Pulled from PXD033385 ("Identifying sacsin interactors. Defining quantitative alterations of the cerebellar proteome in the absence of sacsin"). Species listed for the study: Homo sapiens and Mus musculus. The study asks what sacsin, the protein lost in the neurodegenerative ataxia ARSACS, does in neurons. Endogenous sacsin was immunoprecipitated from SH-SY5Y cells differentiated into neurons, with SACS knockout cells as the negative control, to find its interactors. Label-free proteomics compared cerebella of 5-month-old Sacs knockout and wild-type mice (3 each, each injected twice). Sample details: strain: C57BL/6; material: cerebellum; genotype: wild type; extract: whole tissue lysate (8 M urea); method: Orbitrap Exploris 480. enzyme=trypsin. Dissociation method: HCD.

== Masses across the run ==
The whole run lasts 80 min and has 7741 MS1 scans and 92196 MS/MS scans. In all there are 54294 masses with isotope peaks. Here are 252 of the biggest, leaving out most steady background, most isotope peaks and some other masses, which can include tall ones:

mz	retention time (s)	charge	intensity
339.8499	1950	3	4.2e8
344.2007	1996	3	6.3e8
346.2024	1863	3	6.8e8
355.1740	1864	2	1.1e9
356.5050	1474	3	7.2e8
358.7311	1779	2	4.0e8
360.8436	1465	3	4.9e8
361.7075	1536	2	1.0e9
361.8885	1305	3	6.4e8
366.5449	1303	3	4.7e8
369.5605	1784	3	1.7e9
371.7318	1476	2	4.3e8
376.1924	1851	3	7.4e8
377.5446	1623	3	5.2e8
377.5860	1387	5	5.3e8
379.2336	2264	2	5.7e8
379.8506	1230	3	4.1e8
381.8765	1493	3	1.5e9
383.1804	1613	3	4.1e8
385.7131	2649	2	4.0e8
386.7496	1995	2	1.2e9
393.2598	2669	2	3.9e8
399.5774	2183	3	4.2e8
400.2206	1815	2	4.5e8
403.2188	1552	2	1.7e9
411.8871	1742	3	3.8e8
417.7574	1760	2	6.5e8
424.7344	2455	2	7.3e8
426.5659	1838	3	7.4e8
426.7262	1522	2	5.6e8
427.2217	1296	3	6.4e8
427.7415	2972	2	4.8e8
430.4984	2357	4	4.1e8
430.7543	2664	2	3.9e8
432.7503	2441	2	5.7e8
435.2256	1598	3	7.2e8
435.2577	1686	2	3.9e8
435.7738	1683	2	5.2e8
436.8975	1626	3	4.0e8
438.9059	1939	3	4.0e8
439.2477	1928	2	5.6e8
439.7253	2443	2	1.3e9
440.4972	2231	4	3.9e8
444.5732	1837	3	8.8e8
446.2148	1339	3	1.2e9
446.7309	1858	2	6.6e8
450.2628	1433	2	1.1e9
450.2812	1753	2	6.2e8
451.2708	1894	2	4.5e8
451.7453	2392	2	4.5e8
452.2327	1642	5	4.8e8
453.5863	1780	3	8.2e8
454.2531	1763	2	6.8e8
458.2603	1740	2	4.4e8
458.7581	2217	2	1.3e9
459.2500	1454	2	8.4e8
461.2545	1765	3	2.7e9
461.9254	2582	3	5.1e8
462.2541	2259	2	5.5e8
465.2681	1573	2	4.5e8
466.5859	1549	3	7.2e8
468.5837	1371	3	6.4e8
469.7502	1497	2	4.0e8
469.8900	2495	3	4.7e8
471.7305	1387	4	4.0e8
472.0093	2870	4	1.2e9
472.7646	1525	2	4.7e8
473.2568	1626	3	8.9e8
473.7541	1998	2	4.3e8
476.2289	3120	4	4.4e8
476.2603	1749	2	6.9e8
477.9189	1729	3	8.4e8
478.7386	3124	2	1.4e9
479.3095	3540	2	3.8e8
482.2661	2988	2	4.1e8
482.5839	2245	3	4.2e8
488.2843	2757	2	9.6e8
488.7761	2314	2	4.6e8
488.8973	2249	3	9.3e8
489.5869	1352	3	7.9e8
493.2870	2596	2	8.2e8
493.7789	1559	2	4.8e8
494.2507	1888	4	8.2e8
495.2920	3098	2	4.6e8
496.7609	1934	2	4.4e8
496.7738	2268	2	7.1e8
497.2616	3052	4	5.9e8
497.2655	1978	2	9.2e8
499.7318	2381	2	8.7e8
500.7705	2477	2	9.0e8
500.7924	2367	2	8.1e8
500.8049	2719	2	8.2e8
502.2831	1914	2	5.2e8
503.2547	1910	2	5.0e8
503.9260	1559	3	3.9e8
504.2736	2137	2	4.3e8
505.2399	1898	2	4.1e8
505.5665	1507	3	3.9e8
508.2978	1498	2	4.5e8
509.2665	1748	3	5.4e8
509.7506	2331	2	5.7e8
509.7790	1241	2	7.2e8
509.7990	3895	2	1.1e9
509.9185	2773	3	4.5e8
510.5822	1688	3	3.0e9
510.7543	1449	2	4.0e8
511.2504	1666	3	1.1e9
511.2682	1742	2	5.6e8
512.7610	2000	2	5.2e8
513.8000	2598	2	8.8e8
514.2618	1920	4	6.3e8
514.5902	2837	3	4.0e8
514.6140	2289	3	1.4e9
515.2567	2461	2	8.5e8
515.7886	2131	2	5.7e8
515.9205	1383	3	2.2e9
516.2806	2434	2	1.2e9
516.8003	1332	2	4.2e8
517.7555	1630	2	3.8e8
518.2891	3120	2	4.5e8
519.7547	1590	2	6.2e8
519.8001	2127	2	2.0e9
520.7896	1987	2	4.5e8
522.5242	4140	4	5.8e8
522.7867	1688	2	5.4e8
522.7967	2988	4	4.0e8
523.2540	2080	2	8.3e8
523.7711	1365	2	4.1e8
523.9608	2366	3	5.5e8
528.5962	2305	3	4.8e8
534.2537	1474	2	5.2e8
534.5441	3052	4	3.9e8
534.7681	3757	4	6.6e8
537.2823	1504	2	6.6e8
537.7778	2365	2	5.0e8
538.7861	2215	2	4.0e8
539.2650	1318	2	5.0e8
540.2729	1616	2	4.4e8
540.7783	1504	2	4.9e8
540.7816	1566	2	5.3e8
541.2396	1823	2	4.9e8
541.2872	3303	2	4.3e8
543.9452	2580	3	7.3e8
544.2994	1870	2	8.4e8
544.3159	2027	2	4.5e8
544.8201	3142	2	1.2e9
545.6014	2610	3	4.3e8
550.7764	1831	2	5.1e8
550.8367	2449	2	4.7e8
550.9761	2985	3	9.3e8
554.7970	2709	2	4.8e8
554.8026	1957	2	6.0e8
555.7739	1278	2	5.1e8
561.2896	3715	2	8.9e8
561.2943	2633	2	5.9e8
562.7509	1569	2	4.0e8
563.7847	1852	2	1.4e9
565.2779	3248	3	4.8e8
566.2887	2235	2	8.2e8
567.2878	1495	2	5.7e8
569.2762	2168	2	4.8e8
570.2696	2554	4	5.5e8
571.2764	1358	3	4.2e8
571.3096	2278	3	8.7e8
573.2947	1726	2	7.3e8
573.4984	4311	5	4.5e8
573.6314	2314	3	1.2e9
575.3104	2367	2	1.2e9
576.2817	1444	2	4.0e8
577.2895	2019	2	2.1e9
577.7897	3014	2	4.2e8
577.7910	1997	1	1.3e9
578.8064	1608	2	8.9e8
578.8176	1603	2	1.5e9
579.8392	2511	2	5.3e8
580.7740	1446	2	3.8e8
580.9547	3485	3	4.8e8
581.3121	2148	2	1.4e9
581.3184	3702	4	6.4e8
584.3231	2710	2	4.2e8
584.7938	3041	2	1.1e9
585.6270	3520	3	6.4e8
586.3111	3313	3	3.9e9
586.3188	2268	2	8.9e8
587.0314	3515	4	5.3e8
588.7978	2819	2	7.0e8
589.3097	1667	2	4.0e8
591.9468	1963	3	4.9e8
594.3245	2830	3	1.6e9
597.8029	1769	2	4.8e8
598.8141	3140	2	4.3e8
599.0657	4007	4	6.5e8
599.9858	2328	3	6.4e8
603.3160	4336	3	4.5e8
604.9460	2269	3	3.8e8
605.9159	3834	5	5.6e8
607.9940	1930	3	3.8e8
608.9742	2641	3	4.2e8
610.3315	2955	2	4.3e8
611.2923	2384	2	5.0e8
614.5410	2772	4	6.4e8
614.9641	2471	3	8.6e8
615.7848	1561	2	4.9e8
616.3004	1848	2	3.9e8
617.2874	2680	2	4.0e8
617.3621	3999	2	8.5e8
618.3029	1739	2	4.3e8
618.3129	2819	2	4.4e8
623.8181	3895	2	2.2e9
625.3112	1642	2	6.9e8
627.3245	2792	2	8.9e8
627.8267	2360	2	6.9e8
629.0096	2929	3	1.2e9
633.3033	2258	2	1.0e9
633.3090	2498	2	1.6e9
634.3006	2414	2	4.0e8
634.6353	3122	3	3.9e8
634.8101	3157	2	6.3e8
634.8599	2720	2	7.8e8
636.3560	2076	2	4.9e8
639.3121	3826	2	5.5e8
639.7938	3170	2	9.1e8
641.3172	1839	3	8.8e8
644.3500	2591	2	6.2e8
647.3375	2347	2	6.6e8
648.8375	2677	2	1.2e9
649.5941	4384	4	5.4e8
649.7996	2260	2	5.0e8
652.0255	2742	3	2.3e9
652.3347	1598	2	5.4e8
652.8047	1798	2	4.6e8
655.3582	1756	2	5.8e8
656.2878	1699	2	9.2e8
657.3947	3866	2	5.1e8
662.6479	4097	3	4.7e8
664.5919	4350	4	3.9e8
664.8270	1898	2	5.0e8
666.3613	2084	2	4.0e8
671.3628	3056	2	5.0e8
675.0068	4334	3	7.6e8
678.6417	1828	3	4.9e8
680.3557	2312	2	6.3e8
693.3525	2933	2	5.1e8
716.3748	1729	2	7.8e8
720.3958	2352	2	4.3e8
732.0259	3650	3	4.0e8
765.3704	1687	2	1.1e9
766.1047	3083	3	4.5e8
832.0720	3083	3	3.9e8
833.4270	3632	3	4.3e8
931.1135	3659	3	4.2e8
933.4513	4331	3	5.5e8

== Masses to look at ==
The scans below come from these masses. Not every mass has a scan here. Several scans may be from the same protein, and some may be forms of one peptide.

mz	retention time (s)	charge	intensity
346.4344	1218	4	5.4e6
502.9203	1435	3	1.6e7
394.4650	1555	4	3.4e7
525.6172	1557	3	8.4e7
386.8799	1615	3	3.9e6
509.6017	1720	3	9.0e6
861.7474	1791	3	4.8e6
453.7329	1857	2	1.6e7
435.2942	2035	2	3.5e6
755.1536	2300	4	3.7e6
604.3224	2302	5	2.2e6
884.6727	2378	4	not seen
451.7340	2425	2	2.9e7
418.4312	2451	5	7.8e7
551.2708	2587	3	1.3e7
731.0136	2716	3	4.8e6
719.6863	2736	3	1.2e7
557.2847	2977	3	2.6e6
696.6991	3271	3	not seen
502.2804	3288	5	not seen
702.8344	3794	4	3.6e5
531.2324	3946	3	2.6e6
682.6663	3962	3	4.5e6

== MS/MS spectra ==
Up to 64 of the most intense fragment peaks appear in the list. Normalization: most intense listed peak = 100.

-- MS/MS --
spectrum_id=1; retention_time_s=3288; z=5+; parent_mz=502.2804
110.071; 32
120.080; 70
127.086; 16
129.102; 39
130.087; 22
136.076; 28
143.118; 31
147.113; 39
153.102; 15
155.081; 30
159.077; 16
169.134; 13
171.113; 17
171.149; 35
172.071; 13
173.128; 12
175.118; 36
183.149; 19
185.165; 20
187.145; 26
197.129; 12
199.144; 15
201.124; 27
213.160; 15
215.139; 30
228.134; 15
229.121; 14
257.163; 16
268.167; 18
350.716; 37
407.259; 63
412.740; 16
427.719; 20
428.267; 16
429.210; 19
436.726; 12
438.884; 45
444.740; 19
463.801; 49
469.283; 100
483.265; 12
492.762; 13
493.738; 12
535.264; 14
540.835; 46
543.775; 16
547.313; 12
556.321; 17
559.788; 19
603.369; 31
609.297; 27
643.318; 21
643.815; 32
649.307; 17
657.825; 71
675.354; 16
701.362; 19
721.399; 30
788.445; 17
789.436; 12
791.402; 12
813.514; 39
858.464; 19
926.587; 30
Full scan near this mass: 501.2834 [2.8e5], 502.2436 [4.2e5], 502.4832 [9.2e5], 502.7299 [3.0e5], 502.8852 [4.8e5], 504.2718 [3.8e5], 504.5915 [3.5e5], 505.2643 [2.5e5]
Fragment ions:
110.071,imm H
127.086,int(PG-28)
136.076,imm Y
143.118,int(GL-28)
155.081,int(PG)
169.134,int(PV-28)
171.113,int(GL)
172.071,int(GN)
175.118,y1
185.165,int(IV-28)
197.129,int(PV)
213.160,int(IV)
257.163,y2-17
268.167,int(LPG)
350.716,b6^2+
407.259,b3
438.884,y11^3+
463.801,b8^2+
535.264,y9-17^2+
540.835,b10^2+
543.775,y9^2+
603.369,b5
609.297,y10^2+
649.307,y11-17^2+
657.825,y11^2+
721.399,y6
791.402,y14^2+
813.514,b7
858.464,y7
926.587,b8
Possible peptides: {"HRIPVPILPGLPMNNHGNYIVR": 0.99}
From: Electron transfer flavoprotein-ubiquinone oxidoreductase, mitochondrial (Etfdh, Q921G7)

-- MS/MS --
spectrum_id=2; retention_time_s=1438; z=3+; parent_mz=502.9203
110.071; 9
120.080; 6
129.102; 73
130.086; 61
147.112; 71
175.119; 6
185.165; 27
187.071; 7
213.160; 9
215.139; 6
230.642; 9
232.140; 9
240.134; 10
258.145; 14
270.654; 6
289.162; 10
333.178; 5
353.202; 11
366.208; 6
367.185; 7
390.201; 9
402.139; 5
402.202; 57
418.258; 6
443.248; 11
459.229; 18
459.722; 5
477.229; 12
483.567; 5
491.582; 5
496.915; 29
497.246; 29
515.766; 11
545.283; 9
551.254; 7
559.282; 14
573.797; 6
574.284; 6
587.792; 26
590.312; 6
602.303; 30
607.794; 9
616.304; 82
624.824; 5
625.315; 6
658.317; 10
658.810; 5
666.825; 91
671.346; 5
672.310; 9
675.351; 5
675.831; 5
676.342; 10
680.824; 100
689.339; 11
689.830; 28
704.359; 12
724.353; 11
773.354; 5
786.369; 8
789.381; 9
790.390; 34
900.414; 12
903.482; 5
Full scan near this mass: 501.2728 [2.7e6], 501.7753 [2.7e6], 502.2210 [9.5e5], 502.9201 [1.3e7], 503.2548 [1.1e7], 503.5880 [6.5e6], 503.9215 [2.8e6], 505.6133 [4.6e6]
Fragment ions:
120.080,imm F
129.102,y1-18
130.086,y1-17
147.112,y1
187.071,int(GE)
230.642,b3^2+
258.145,y2-18
270.654,b4-17^2+
333.178,y3
390.201,y4
402.202,b6^2+
443.248,b3-17
459.229,b7^2+
477.229,y5
496.915,p-18^3+
497.246,p-17^3+
515.766,b8^2+
559.282,b9^2+
587.792,b10^2+
590.312,y6
607.794,b11-17^2+
616.304,b11^2+
666.825,y12-18^2+
671.346,b5-17
672.310,b12-17^2+
675.831,y12^2+
680.824,b12^2+
704.359,y7
786.369,b6-17
900.414,b7-17
Possible peptides: {"RFRPMDNLSGGEK": 0.99}
From: Structural maintenance of chromosomes protein 1A (Smc1a, Q9CU62)

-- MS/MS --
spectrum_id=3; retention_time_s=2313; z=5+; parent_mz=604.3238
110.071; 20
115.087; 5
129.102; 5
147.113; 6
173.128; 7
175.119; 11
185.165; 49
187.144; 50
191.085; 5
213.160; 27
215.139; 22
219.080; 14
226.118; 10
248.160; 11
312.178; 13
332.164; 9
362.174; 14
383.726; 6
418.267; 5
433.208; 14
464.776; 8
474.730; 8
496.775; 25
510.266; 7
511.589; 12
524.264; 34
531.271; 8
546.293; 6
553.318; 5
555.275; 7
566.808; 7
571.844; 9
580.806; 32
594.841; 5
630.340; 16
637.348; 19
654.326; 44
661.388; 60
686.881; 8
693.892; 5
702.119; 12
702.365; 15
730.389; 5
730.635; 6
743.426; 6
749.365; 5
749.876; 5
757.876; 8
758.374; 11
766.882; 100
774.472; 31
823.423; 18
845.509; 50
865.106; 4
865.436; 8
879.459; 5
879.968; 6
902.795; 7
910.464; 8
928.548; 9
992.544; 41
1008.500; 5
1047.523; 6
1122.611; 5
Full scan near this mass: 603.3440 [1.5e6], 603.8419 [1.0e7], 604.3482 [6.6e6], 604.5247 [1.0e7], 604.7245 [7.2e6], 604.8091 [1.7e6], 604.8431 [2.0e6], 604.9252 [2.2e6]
Fragment ions:
110.071,imm H
175.119,y1
185.165,a2
213.160,b2
312.178,y2
511.589,y13^3+
555.275,y9^2+
630.340,b11^2+
654.326,y11^2+
686.881,b12^2+
743.426,b13^2+
757.876,y13-18^2+
758.374,y13-17^2+
766.882,y13^2+
823.423,y14^2+
865.106,y22^3+
865.436,y22^3+ isotope
879.968,y15^2+
1122.611,b10
Possible peptides: {"VLVLEDRAPEHIIPQPTQTDRAPEHR": 0.90}
From: Microtubule-associated protein 1A (Map1a, Q9QYR6)
Probably co-isolated: TLM(ox)ALGSVAVTK [z=2] - y1 147.113, b2 215.139, y2 248.160, b3 362.174, y4 418.267, b4 433.208, b5 546.293, y7 661.388, y8 774.472, y9 845.509, y10 992.544

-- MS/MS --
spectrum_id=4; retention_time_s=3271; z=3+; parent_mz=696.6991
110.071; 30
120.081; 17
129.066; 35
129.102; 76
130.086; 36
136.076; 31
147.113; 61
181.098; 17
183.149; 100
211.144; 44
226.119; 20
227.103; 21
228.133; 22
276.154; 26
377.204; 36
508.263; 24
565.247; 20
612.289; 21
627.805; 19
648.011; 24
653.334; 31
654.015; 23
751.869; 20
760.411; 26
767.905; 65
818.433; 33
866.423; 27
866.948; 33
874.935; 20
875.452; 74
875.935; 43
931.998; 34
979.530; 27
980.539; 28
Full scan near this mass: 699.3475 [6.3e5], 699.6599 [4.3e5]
Fragment ions:
120.081,imm F
129.066,b2
129.102,y1-18
130.086,y1-17
147.113,y1
183.149,int(PL-28)
211.144,int(PL)
226.119,b3
228.133,int(LN)
276.154,y2
377.204,y3
653.334,y11-17^2+
654.015,y17^3+
767.905,y13^2+
818.433,y14^2+
866.948,y15-17^2+
875.452,y15^2+
931.998,y16^2+
Possible peptides: {"GAPLNTP(ox)VTEDRFAILTEK": 0.35}
From: Electron transfer flavoprotein-ubiquinone oxidoreductase, mitochondrial (Etfdh, Q921G7), if the peptide is right

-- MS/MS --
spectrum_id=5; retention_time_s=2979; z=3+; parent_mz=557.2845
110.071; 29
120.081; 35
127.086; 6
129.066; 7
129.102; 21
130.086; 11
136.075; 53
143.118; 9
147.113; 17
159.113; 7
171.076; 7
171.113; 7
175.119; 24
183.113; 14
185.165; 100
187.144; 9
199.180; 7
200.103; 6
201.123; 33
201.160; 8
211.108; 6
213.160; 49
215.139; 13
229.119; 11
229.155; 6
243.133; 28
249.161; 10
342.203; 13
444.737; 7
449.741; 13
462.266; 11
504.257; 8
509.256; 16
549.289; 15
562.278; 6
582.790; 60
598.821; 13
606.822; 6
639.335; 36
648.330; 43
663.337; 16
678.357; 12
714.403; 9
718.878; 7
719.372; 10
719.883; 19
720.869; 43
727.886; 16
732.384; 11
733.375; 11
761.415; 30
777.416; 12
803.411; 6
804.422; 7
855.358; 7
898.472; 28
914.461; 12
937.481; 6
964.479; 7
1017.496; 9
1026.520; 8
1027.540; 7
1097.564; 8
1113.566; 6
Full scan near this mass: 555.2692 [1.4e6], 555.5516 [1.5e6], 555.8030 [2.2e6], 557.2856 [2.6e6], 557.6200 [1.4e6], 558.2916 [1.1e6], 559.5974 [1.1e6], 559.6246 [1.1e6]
Fragment ions:
120.081,imm F
136.075,imm Y
175.119,y1
201.123,a2
211.108,b2-18
229.119,b2
444.737,y7^2+
504.257,y4
509.256,y8^2+
582.790,y9^2+
639.335,y10^2+
720.869,y11^2+
937.481,b7
1017.496,y8
Possible peptides: {"EVYLFERIDSQNR via the M+1 peak": 0.99}
From: Vacuolar protein sorting-associated protein 45 (Vps45, P97390)

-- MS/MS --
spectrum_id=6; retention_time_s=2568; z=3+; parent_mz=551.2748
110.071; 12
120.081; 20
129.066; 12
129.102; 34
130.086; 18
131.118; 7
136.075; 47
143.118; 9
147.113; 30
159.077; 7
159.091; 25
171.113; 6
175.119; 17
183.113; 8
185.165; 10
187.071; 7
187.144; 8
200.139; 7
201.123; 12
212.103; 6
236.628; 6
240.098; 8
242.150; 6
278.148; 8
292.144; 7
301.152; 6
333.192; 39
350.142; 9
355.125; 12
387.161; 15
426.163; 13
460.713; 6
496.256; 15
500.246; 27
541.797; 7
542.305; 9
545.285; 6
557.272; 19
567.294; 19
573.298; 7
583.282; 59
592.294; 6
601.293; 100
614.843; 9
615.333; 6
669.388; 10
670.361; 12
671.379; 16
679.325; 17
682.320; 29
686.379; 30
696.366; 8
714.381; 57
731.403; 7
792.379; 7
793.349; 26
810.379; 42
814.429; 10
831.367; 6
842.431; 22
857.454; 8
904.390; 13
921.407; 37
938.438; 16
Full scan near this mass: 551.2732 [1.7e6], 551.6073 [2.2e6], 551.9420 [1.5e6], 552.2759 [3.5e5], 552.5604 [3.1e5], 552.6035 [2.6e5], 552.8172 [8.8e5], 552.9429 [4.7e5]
Fragment ions:
129.102,y1-18
130.086,y1-17
136.075,imm Y
147.113,y1
159.077,int(DA-28)
159.091,imm W
187.071,int(DA)
242.150,int(LQ)
292.144,b5-18^2+
301.152,b5^2+
333.192,y2
387.161,b3
460.713,y7-18^2+
496.256,y3
500.246,b4
567.294,y4
573.298,a5
583.282,b5-18
601.293,b5
682.320,y5
686.379,a6
696.366,b6-18
714.381,b6
792.379,y6-18
793.349,y6-17
810.379,y6
842.431,b7
921.407,y7-17
938.438,y7
Possible peptides: {"DRDITLQQDAYWK": 0.99}
From: Microtubule-associated protein 1A (Map1a, Q9QYR6)

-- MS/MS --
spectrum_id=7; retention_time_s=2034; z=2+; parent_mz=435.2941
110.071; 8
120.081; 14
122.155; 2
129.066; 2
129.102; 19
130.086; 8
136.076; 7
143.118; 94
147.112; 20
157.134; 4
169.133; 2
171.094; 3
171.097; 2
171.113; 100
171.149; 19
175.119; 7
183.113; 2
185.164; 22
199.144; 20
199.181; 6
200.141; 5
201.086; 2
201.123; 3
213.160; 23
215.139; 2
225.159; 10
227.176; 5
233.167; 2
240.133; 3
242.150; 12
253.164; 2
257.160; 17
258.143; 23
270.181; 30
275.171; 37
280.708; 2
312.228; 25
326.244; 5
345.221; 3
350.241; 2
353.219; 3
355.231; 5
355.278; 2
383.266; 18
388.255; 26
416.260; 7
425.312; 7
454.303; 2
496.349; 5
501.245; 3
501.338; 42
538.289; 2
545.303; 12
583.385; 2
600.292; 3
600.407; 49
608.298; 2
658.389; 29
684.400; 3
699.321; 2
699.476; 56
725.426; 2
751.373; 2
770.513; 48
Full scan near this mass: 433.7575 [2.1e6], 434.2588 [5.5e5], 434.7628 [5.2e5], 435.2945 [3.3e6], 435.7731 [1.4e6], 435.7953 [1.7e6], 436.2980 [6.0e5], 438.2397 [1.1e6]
Fragment ions:
129.102,y1-18
130.086,y1-17
143.118,a2
147.112,y1
171.113,b2
171.149,int(VV-28)
185.164,int(VL-28)
199.144,int(VV)
199.181,int(LI-28)
213.160,int(VL)
227.176,int(LI)
242.150,int(IQ)
257.160,y2-18
258.143,y2-17
270.181,b3
275.171,y2
312.228,int(VVL)
326.244,int(VLI)
350.241,y6^2+
355.231,int(LIQ)
383.266,int(AVVL)
388.255,y3
425.312,int(VVLI)
454.303,int(VLIQ)
501.338,y4
583.385,y5-17
600.407,y5
699.476,y6
770.513,y7
Possible peptides: {"VAVVLIQK": 0.99}
From: Trafficking protein particle complex subunit 11 (Trappc11, B2RXC1)

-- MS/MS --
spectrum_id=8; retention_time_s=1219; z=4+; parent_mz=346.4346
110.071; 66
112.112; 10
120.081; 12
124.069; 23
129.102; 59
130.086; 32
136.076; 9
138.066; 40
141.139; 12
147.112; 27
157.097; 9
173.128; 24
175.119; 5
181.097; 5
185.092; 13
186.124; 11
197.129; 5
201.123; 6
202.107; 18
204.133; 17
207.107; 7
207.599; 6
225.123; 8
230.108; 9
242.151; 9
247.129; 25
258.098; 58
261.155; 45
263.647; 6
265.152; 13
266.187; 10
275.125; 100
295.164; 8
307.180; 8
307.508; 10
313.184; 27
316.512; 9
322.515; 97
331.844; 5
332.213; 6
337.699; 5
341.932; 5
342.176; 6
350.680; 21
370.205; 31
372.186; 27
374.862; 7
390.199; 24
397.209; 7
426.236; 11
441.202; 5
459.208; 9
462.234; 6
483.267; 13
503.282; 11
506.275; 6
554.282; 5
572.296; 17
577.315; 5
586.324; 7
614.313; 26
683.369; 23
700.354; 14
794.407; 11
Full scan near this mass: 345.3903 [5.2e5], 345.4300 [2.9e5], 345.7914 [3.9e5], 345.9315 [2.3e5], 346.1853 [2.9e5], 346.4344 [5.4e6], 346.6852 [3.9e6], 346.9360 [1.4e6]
Fragment ions:
110.071,imm H
129.102,y1-18
130.086,y1-17
138.066,b2^2+
147.112,y1
157.097,int(PS-28)
173.128,int(SI-28)
181.097,int(PT(-h2o))
185.092,int(PS)
186.124,y2-18
197.129,int(T(-h2o)L)
201.123,int(SI)
204.133,y2
230.108,b4^2+
242.151,int(IQ)
247.129,a2
261.155,y3
275.125,b2
331.844,b9^3+
341.932,p-18^4+
342.176,p-17^4+
350.680,b6^2+
372.186,y4-18
374.862,b10^3+
390.199,y4
397.209,y8-18^2+
426.236,int(PSIQ)
441.202,b4-18
459.208,b4
503.282,y5
506.275,y10^2+
554.282,b5-18
572.296,b5
586.324,y6
683.369,y7
700.354,b6
794.407,y8-17
Possible peptides: {"HHPSIQPT(-h2o)LEGGK": 0.90}
From: Electron transfer flavoprotein-ubiquinone oxidoreductase, mitochondrial (Etfdh, Q921G7)

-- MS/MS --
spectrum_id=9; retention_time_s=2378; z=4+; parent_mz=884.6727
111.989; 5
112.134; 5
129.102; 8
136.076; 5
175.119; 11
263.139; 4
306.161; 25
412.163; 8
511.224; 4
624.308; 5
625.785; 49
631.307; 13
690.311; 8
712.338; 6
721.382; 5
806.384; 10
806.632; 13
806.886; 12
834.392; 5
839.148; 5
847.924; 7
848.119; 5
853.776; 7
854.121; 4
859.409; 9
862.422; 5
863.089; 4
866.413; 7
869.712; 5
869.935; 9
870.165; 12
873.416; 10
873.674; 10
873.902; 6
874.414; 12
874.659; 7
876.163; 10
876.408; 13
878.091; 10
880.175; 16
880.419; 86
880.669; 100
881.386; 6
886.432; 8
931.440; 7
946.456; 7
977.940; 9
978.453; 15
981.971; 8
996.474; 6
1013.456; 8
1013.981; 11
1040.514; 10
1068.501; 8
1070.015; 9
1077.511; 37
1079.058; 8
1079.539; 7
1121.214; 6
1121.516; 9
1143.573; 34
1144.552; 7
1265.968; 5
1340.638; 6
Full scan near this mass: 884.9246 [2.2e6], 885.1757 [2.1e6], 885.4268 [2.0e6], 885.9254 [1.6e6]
Fragment ions: -
Possible peptides: unidentified

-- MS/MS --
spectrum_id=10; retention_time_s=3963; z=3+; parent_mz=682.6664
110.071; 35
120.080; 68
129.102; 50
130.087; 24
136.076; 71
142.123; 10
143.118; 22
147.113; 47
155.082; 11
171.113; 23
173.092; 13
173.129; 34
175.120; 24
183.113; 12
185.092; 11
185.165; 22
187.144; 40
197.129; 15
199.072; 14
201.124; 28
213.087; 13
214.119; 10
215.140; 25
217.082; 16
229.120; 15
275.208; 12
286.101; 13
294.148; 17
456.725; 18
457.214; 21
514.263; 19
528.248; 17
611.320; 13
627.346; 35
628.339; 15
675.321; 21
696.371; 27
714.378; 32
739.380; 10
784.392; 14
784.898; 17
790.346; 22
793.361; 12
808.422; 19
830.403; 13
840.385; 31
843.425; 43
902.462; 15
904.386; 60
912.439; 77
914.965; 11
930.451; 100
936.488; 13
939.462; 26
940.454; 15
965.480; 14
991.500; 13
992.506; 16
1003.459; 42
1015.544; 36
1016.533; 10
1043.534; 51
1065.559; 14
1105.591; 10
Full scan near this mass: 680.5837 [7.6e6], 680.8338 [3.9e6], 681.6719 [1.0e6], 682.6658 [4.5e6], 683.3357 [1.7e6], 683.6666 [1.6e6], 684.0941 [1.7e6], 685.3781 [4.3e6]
Fragment ions:
120.080,imm F
129.102,y1-18
130.087,y1-17
136.076,imm Y
147.113,y1
173.129,int(LS-28)
183.113,int(LS-18)
199.072,int(SE-18)
201.124,int(LS)
214.119,int(VN)
217.082,int(SE)
229.120,int(DL)
294.148,y2
456.725,b8-18^2+
457.214,y3
514.263,b4
528.248,y4
611.320,y5-64
627.346,b5
675.321,y5
696.371,b6-18
714.378,b6
790.346,y6
840.385,y7-64
843.425,b7
902.462,a8
904.386,y7
912.439,b8-18
930.451,b8
939.462,y8-64
1003.459,y8
1015.544,a9
1043.534,b9
Possible peptides: {"RLEDLSESIVNDFAYM(ox)K": 0.99}
From: Transmembrane emp24 domain-containing protein 10 (Tmed10, Q9D1D4)

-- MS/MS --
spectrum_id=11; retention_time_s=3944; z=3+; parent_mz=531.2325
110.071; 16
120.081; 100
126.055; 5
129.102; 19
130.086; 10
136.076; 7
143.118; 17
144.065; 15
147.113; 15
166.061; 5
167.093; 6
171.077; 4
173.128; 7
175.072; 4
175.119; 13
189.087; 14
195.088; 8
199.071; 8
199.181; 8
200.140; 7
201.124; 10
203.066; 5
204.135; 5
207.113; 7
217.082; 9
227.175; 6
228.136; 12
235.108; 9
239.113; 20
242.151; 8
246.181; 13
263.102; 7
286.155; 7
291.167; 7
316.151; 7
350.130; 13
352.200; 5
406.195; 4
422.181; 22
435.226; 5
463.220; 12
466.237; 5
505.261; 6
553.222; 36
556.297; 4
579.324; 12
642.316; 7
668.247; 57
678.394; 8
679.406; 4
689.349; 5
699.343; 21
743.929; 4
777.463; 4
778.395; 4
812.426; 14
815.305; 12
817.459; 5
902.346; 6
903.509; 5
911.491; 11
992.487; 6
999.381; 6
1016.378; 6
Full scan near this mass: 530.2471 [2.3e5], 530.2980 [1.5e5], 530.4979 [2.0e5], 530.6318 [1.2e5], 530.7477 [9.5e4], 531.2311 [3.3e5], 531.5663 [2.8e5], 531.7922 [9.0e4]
Fragment ions:
120.081,imm F
173.128,a2
175.072,int(SD-28)
175.119,y1
200.140,int(LN-28)
201.124,b2
203.066,int(SD)
207.113,int(SF-28)
228.136,int(LN)
235.108,int(SF)
263.102,int(DF)
316.151,b3
422.181,y3
435.226,a4
463.220,b4
553.222,y4
668.247,y5
815.305,y6
902.346,y7
999.381,y8-17
1016.378,y8
Possible peptides: {"ISDFLNSFDMSC(cam)R": 0.99}
From: Protein BRICK1 (Brk1, Q91VR8)

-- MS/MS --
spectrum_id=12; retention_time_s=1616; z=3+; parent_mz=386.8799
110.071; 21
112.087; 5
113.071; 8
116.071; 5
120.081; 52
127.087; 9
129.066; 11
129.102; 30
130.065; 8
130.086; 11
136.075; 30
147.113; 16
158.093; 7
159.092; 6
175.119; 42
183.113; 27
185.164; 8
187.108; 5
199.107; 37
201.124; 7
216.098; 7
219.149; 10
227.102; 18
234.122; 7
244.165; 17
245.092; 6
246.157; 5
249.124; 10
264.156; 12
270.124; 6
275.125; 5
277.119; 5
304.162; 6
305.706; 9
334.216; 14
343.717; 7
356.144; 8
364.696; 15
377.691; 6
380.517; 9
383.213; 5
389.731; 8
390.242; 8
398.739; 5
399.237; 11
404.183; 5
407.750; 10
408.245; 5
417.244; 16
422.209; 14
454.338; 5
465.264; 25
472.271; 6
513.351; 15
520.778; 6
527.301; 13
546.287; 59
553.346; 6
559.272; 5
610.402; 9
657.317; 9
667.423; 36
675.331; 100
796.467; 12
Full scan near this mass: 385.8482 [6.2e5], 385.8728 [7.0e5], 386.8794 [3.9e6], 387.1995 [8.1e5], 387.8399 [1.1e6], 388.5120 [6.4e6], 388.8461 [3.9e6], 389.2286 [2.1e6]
Fragment ions:
112.087,imm R-17
120.081,imm F
129.102,y1-18
130.086,y1-17
147.113,y1
216.098,b2
305.706,y5^2+
334.216,y6^2+
389.731,y7-18^2+
398.739,y7^2+
472.271,y8^2+
513.351,y4
520.778,y9-17^2+
610.402,y5
667.423,y6
796.467,y7
Possible peptides: {"TNFEGPPRLK": 0.99}
From: Fibronectin type III and SPRY domain-containing protein 1 (Fsd1, Q7TPM6)

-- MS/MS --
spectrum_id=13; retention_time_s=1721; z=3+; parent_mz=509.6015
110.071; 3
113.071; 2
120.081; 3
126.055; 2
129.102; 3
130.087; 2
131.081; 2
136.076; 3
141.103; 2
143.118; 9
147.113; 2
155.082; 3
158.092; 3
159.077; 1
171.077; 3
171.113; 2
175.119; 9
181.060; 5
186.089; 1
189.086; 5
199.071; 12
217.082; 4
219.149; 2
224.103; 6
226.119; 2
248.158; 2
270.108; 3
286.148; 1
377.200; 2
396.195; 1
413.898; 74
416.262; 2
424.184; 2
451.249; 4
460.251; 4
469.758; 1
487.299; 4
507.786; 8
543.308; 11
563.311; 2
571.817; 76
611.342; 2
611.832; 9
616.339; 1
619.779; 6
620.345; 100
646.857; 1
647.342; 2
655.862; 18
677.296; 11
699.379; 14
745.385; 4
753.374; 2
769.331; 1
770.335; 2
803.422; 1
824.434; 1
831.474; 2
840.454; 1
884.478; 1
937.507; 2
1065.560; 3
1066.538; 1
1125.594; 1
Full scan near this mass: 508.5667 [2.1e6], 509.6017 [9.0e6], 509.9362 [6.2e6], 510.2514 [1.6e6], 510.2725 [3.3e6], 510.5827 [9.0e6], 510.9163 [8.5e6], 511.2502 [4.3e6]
Fragment ions:
131.081,int(SA-28)
155.082,int(PG)
158.092,y1-17
159.077,int(SA)
175.119,y1
189.086,a2
199.071,b2-18
217.082,b2
226.119,int(APG)
270.108,b3-18
286.148,y2-17
413.898,y11^3+
416.262,y3
424.184,b5-18
451.249,y7^2+
487.299,y4
507.786,y8^2+
543.308,y9^2+
563.311,y10-17^2+
571.817,y10^2+
611.342,y11-18^2+
611.832,y11-17^2+
616.339,y5
620.345,y11^2+
646.857,y12-18^2+
655.862,y12^2+
699.379,y13^2+
745.385,y6
1125.594,y10-17
Possible peptides: {"ESAPGALREEALQR": 0.99}
From: Glutathione hydrolase 7 (Ggt7, Q99JP7)

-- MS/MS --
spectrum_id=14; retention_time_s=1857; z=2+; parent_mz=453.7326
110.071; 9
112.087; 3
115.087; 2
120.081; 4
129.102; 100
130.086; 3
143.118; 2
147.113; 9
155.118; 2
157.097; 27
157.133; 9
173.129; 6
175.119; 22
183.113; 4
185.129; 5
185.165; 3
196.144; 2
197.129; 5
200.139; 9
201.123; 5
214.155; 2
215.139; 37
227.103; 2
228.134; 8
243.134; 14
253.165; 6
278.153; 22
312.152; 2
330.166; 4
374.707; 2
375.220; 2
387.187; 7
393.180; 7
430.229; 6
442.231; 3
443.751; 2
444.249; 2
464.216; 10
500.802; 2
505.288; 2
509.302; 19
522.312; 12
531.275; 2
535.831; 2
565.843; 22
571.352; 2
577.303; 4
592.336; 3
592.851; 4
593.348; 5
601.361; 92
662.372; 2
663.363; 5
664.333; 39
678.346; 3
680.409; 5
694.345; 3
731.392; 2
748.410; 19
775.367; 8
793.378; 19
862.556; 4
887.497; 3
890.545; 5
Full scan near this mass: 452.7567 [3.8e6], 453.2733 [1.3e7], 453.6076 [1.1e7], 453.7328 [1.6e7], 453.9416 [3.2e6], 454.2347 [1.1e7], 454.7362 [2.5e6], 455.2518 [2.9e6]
Fragment ions:
129.102,y1-18
130.086,y1-17
147.113,y1
215.139,a2
243.134,b2
278.153,y2
312.152,b3-18
330.166,b3
387.187,int(SIAD)
393.180,y3
464.216,y4
577.303,y5
664.333,y6
775.367,y7-18
793.378,y7
Possible peptides: {"LESIADMK": 0.99}
From: Vacuolar protein sorting-associated protein 45 (Vps45, P97390)

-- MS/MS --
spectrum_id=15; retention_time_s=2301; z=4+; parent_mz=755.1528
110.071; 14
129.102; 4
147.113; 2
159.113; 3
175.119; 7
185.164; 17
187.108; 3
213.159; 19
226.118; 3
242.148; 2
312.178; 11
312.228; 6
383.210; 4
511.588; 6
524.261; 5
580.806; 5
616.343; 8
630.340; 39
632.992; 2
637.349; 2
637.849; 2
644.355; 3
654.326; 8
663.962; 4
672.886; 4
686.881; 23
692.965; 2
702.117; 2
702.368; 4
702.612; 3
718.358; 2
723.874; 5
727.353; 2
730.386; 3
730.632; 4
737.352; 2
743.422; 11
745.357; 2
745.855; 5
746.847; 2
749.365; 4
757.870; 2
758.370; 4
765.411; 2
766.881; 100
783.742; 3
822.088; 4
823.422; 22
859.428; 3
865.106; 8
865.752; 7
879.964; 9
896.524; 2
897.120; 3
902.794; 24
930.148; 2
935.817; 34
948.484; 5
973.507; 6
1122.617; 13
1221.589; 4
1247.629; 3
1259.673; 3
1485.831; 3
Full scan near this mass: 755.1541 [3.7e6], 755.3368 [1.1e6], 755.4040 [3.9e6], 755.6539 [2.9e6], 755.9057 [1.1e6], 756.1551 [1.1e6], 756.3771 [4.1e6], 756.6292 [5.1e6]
The same neutral mass as scan 3, at another charge and at about the same time. Recurring here: scan 3's y1, y2, y11^2+, y13^2+, y13^3+, y14^2+, y15^2+ and y22^3+.
Fragment ions:
110.071,imm H
175.119,y1
185.164,a2
213.159,b2
226.118,int(PQ)
312.178,y2
312.228,b3
383.210,y6^2+
511.588,y13^3+
630.340,b11^2+
654.326,y11^2+
686.881,b12^2+
702.117,y24^4+
702.368,y24^4+ isotope
718.358,y12^2+
730.386,y25^4+
730.632,y25^4+ isotope
743.422,b13^2+
757.870,y13-18^2+
758.370,y13-17^2+
765.411,y6
766.881,y13^2+
783.742,y20^3+
822.088,y21^3+
823.422,y14^2+
865.106,y22^3+
879.964,y15^2+
896.524,b8
935.817,y24^3+
948.484,y16^2+
973.507,y25^3+
1122.617,b10
1259.673,b11
1485.831,b13
Possible peptides: {"VLVLEDRAPEHIIPQPTQTDRAPEHR": 0.99}
From: Microtubule-associated protein 1A (Map1a, Q9QYR6)

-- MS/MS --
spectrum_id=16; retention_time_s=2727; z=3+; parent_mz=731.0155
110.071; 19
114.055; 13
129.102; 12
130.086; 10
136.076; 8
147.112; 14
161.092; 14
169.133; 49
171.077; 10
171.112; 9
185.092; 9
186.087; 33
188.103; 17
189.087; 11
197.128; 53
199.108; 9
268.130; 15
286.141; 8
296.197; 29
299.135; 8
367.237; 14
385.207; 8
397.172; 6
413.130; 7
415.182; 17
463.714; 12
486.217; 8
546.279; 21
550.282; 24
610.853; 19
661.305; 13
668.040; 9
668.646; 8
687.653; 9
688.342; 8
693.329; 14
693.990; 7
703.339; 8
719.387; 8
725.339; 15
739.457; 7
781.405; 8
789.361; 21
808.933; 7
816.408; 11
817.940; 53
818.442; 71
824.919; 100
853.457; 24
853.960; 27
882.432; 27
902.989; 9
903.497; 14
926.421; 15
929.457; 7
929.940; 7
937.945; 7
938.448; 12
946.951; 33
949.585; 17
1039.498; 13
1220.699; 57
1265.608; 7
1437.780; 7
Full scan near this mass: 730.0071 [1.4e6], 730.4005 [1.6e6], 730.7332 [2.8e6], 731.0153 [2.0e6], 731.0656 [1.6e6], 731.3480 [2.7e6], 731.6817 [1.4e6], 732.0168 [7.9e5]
Fragment ions:
110.071,imm H
114.055,b1
171.077,b2
299.135,b3
463.714,y7^2+
546.279,y4
661.305,y5
693.329,b12-17^2+
725.339,p-17^3+
789.361,y6
816.408,y13-17^2+
824.919,y13^2+
882.432,y14^2+
926.421,y7
937.945,y15-18^2+
938.448,y15-17^2+
946.951,y15^2+
1039.498,y8
1265.608,b11
Possible peptides: {"(ac)-AGQEDPVQREIHQDWANR": 0.99}
From: Protein BRICK1 (Brk1, Q91VR8)

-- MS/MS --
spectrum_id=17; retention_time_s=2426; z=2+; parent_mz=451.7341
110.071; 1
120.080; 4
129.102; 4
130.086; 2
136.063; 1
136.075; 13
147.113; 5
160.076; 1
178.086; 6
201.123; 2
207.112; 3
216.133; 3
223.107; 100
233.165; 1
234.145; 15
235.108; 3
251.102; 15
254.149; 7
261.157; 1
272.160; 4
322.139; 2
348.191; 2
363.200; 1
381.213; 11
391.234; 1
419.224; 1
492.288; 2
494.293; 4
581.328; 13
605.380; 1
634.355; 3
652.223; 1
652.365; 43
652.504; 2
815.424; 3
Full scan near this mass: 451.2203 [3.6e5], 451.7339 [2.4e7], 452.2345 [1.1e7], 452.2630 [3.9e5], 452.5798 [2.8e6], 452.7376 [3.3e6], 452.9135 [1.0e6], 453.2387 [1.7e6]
Fragment ions:
120.080,imm F
129.102,y1-18
130.086,y1-17
136.075,imm Y
147.113,y1
201.123,int(SL)
207.112,int(YA-28)
216.133,y2-18
223.107,a2
234.145,y2
235.108,int(YA)
251.102,b2
254.149,int(ASL-18)
272.160,int(ASL)
322.139,b3
348.191,int(SLF)
363.200,y3-18
381.213,y3
494.293,y4
581.328,y5
634.355,y6-18
652.365,y6
815.424,y7
Possible peptides: {"SYASLFSK": 0.99}
From: SUMO-activating enzyme subunit 2 (Uba2, Q9Z1F9)

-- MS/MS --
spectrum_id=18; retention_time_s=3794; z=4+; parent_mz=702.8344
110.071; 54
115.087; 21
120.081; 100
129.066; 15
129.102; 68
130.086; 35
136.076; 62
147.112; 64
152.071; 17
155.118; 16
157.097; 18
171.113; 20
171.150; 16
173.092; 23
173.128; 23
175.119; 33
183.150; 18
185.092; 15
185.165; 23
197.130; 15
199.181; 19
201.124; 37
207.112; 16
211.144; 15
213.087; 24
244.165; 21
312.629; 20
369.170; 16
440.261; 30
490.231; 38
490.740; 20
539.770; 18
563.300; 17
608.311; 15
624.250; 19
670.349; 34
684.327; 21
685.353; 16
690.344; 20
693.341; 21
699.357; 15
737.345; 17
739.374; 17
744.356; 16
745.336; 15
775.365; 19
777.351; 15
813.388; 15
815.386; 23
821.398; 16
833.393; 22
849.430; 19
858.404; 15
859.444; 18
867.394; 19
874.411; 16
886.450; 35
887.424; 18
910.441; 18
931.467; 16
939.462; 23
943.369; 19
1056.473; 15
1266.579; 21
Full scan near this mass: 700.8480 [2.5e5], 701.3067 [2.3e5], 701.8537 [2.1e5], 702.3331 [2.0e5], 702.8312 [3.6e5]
Fragment ions: -
Possible peptides: no confident match

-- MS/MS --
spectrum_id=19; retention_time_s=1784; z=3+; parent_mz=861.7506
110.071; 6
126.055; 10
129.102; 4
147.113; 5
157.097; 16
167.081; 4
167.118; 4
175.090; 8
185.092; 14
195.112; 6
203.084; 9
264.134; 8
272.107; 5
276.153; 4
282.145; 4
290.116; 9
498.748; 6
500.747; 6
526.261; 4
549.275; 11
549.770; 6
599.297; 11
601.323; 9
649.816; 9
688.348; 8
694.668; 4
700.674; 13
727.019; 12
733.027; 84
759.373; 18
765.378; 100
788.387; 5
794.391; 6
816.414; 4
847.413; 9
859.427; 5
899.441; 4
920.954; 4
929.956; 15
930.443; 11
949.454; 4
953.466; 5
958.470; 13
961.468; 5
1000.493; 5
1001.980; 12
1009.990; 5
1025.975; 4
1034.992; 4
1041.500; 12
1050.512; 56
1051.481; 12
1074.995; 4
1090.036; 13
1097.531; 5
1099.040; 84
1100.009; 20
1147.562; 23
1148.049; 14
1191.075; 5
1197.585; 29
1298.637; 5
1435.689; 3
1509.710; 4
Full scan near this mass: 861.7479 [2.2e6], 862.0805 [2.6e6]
Fragment ions:
110.071,imm H
129.102,y1-18
147.113,y1
157.097,int(SP-28)
167.081,int(SP-18)
167.118,int(PP-28)
175.090,a2
185.092,int(SP)
195.112,int(PP)
203.084,b2
264.134,int(SPP-18)
272.107,b3-18
276.153,y2
282.145,int(SPP)
290.116,b3
599.297,y10^2+
601.323,y5
649.816,y11^2+
688.348,y6
765.378,y22^3+
794.391,y23^3+
816.414,y7
920.954,y17-18^2+
929.956,y17^2+
949.454,y18-18^2+
953.466,y8
958.470,y18^2+
1001.980,y19^2+
1041.500,y20-18^2+
1050.512,y20^2+
1090.036,b22^2+
1099.040,y21^2+
1147.562,y22^2+
1191.075,y23^2+
1197.585,y10
1298.637,y11
1435.689,y12
Possible peptides: {"MASPPPSGPPSAAHTPFHQSPVEEK": 0.99}
From: Microtubule-associated protein 1A (Map1a, Q9QYR6)

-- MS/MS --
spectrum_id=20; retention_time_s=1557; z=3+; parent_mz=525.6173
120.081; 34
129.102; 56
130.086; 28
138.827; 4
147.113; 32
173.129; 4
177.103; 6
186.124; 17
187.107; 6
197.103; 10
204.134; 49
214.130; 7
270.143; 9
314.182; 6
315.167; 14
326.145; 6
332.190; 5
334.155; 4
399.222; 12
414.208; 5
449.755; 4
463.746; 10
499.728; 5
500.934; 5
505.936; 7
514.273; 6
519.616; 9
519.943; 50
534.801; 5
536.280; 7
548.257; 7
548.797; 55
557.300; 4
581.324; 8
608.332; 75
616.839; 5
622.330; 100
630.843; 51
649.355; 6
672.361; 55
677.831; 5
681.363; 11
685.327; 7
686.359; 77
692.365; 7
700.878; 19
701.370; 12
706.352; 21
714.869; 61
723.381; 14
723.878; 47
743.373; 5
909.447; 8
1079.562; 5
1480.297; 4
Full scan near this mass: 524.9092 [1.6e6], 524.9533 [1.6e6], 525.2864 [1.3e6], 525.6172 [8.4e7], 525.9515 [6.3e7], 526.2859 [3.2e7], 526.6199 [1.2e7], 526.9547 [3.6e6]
Fragment ions:
120.081,imm F
129.102,y1-18
130.086,y1-17
147.113,y1
186.124,y2-18
187.107,y2-17
197.103,b2-17
204.134,y2
214.130,b2
314.182,y3-18
315.167,y3-17
326.145,b3-17
332.190,y3
399.222,b8^2+
414.208,b4
463.746,b9^2+
519.616,p-18^3+
519.943,p-17^3+
536.280,y5
548.797,b11^2+
581.324,y11^2+
608.332,y12-17^2+
616.839,y12^2+
622.330,b12^2+
672.361,y13-18^2+
681.363,y13^2+
686.359,b13^2+
706.352,b14-17^2+
714.869,b14^2+
909.447,b9-17
1079.562,b11-17
Possible peptides: {"GREALGGRELGFQGK": 0.99}
From: Microtubule-associated protein 1A (Map1a, Q9QYR6)

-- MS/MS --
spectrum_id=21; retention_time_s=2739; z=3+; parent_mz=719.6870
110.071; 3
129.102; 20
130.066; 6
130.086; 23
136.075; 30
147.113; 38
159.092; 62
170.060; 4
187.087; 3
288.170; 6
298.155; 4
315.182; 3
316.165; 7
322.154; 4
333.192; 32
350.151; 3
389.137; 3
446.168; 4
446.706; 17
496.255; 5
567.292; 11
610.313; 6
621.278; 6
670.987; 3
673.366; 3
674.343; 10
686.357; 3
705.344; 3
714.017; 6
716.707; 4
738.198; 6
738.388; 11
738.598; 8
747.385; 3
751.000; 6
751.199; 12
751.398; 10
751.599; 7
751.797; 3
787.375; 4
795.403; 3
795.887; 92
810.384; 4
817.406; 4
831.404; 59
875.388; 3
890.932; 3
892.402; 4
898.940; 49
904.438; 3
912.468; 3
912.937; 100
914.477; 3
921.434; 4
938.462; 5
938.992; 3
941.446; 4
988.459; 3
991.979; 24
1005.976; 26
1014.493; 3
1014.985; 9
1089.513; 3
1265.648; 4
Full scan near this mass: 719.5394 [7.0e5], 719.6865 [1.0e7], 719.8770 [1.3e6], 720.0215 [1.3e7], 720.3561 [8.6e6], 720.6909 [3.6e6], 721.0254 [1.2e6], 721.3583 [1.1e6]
Against scan 6, this peptide measures about 505.24 Da heavier. Recurring here: that scan's y1, y2, y3, y4 and y6. Moved by the same mass: that scan's b3 to 892.402 (b6 here).
Fragment ions:
129.102,y1-18
130.086,y1-17
136.075,imm Y
147.113,y1
159.092,imm W
315.182,y2-18
316.165,y2-17
322.154,a2
333.192,y2
350.151,b2
446.706,b6^2+
496.255,y3
567.292,y4
610.313,b9^2+
621.278,b4
674.343,b10^2+
714.017,p-17^3+
787.375,b12-17^2+
795.887,b12^2+
810.384,y6
817.406,y13-18^2+
831.404,b13^2+
892.402,b6
912.937,b14^2+
988.459,b7-17
1005.976,b15^2+
1089.513,b8-17
1265.648,y10
Possible peptides: {"YWRDRDITLQQDAYWK": 0.98}
From: Microtubule-associated protein 1A (Map1a, Q9QYR6)

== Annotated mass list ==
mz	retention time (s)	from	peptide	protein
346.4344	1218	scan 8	HHPSIQPT(-h2o)LEGGK	Etfdh
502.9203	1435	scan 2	RFRPMDNLSGGEK	Smc1a
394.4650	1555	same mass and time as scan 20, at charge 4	GREALGGRELGFQGK	Map1a
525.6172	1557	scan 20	GREALGGRELGFQGK	Map1a
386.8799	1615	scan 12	TNFEGPPRLK	Fsd1
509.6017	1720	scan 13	ESAPGALREEALQR	Ggt7
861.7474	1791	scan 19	MASPPPSGPPSAAHTPFHQSPVEEK	Map1a
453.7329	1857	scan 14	LESIADMK	Vps45
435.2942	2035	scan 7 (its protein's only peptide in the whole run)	VAVVLIQK	Trappc11 (rests on one peptide)
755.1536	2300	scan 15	VLVLEDRAPEHIIPQPTQTDRAPEHR	Map1a
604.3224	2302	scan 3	VLVLEDRAPEHIIPQPTQTDRAPEHR	Map1a
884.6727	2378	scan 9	unassigned	-
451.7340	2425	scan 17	SYASLFSK	Uba2
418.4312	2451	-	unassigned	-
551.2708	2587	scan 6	DRDITLQQDAYWK	Map1a
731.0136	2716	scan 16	(ac)-AGQEDPVQREIHQDWANR	Brk1
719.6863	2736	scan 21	YWRDRDITLQQDAYWK	Map1a
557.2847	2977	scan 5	EVYLFERIDSQNR via the M+1 peak	Vps45
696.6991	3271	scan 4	GAPLNTP(ox)VTEDRFAILTEK (only a guess)	Etfdh, if the peptide is right
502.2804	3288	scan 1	HRIPVPILPGLPMNNHGNYIVR	Etfdh
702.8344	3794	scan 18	unassigned	-
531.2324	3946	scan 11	ISDFLNSFDMSC(cam)R	Brk1
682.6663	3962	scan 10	RLEDLSESIVNDFAYM(ox)K	Tmed10

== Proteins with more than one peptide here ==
- Scans 1 and 8: 2 peptides of Electron transfer flavoprotein-ubiquinone oxidoreductase, mitochondrial (Etfdh, Q921G7). These scans cover residues 153-174 and 344-356 of its 616 residues. Scan 4 may belong here too.
- Scans 3, 6, 15, 19, 20 and 21: 5 peptides of Microtubule-associated protein 1A (Map1a, Q9QYR6). These scans cover residues 694-708, 989-1013, 1479-1504 and 1655-1670 of its 2776 residues.
- Scans 5 and 14: 2 peptides of Vacuolar protein sorting-associated protein 45 (Vps45, P97390). These scans cover residues 48-60 and 305-312 of its 570 residues.
- Scans 11 and 16: 2 peptides of Protein BRICK1 (Brk1, Q91VR8). These scans cover residues 2-19 and 32-44 of its 75 residues.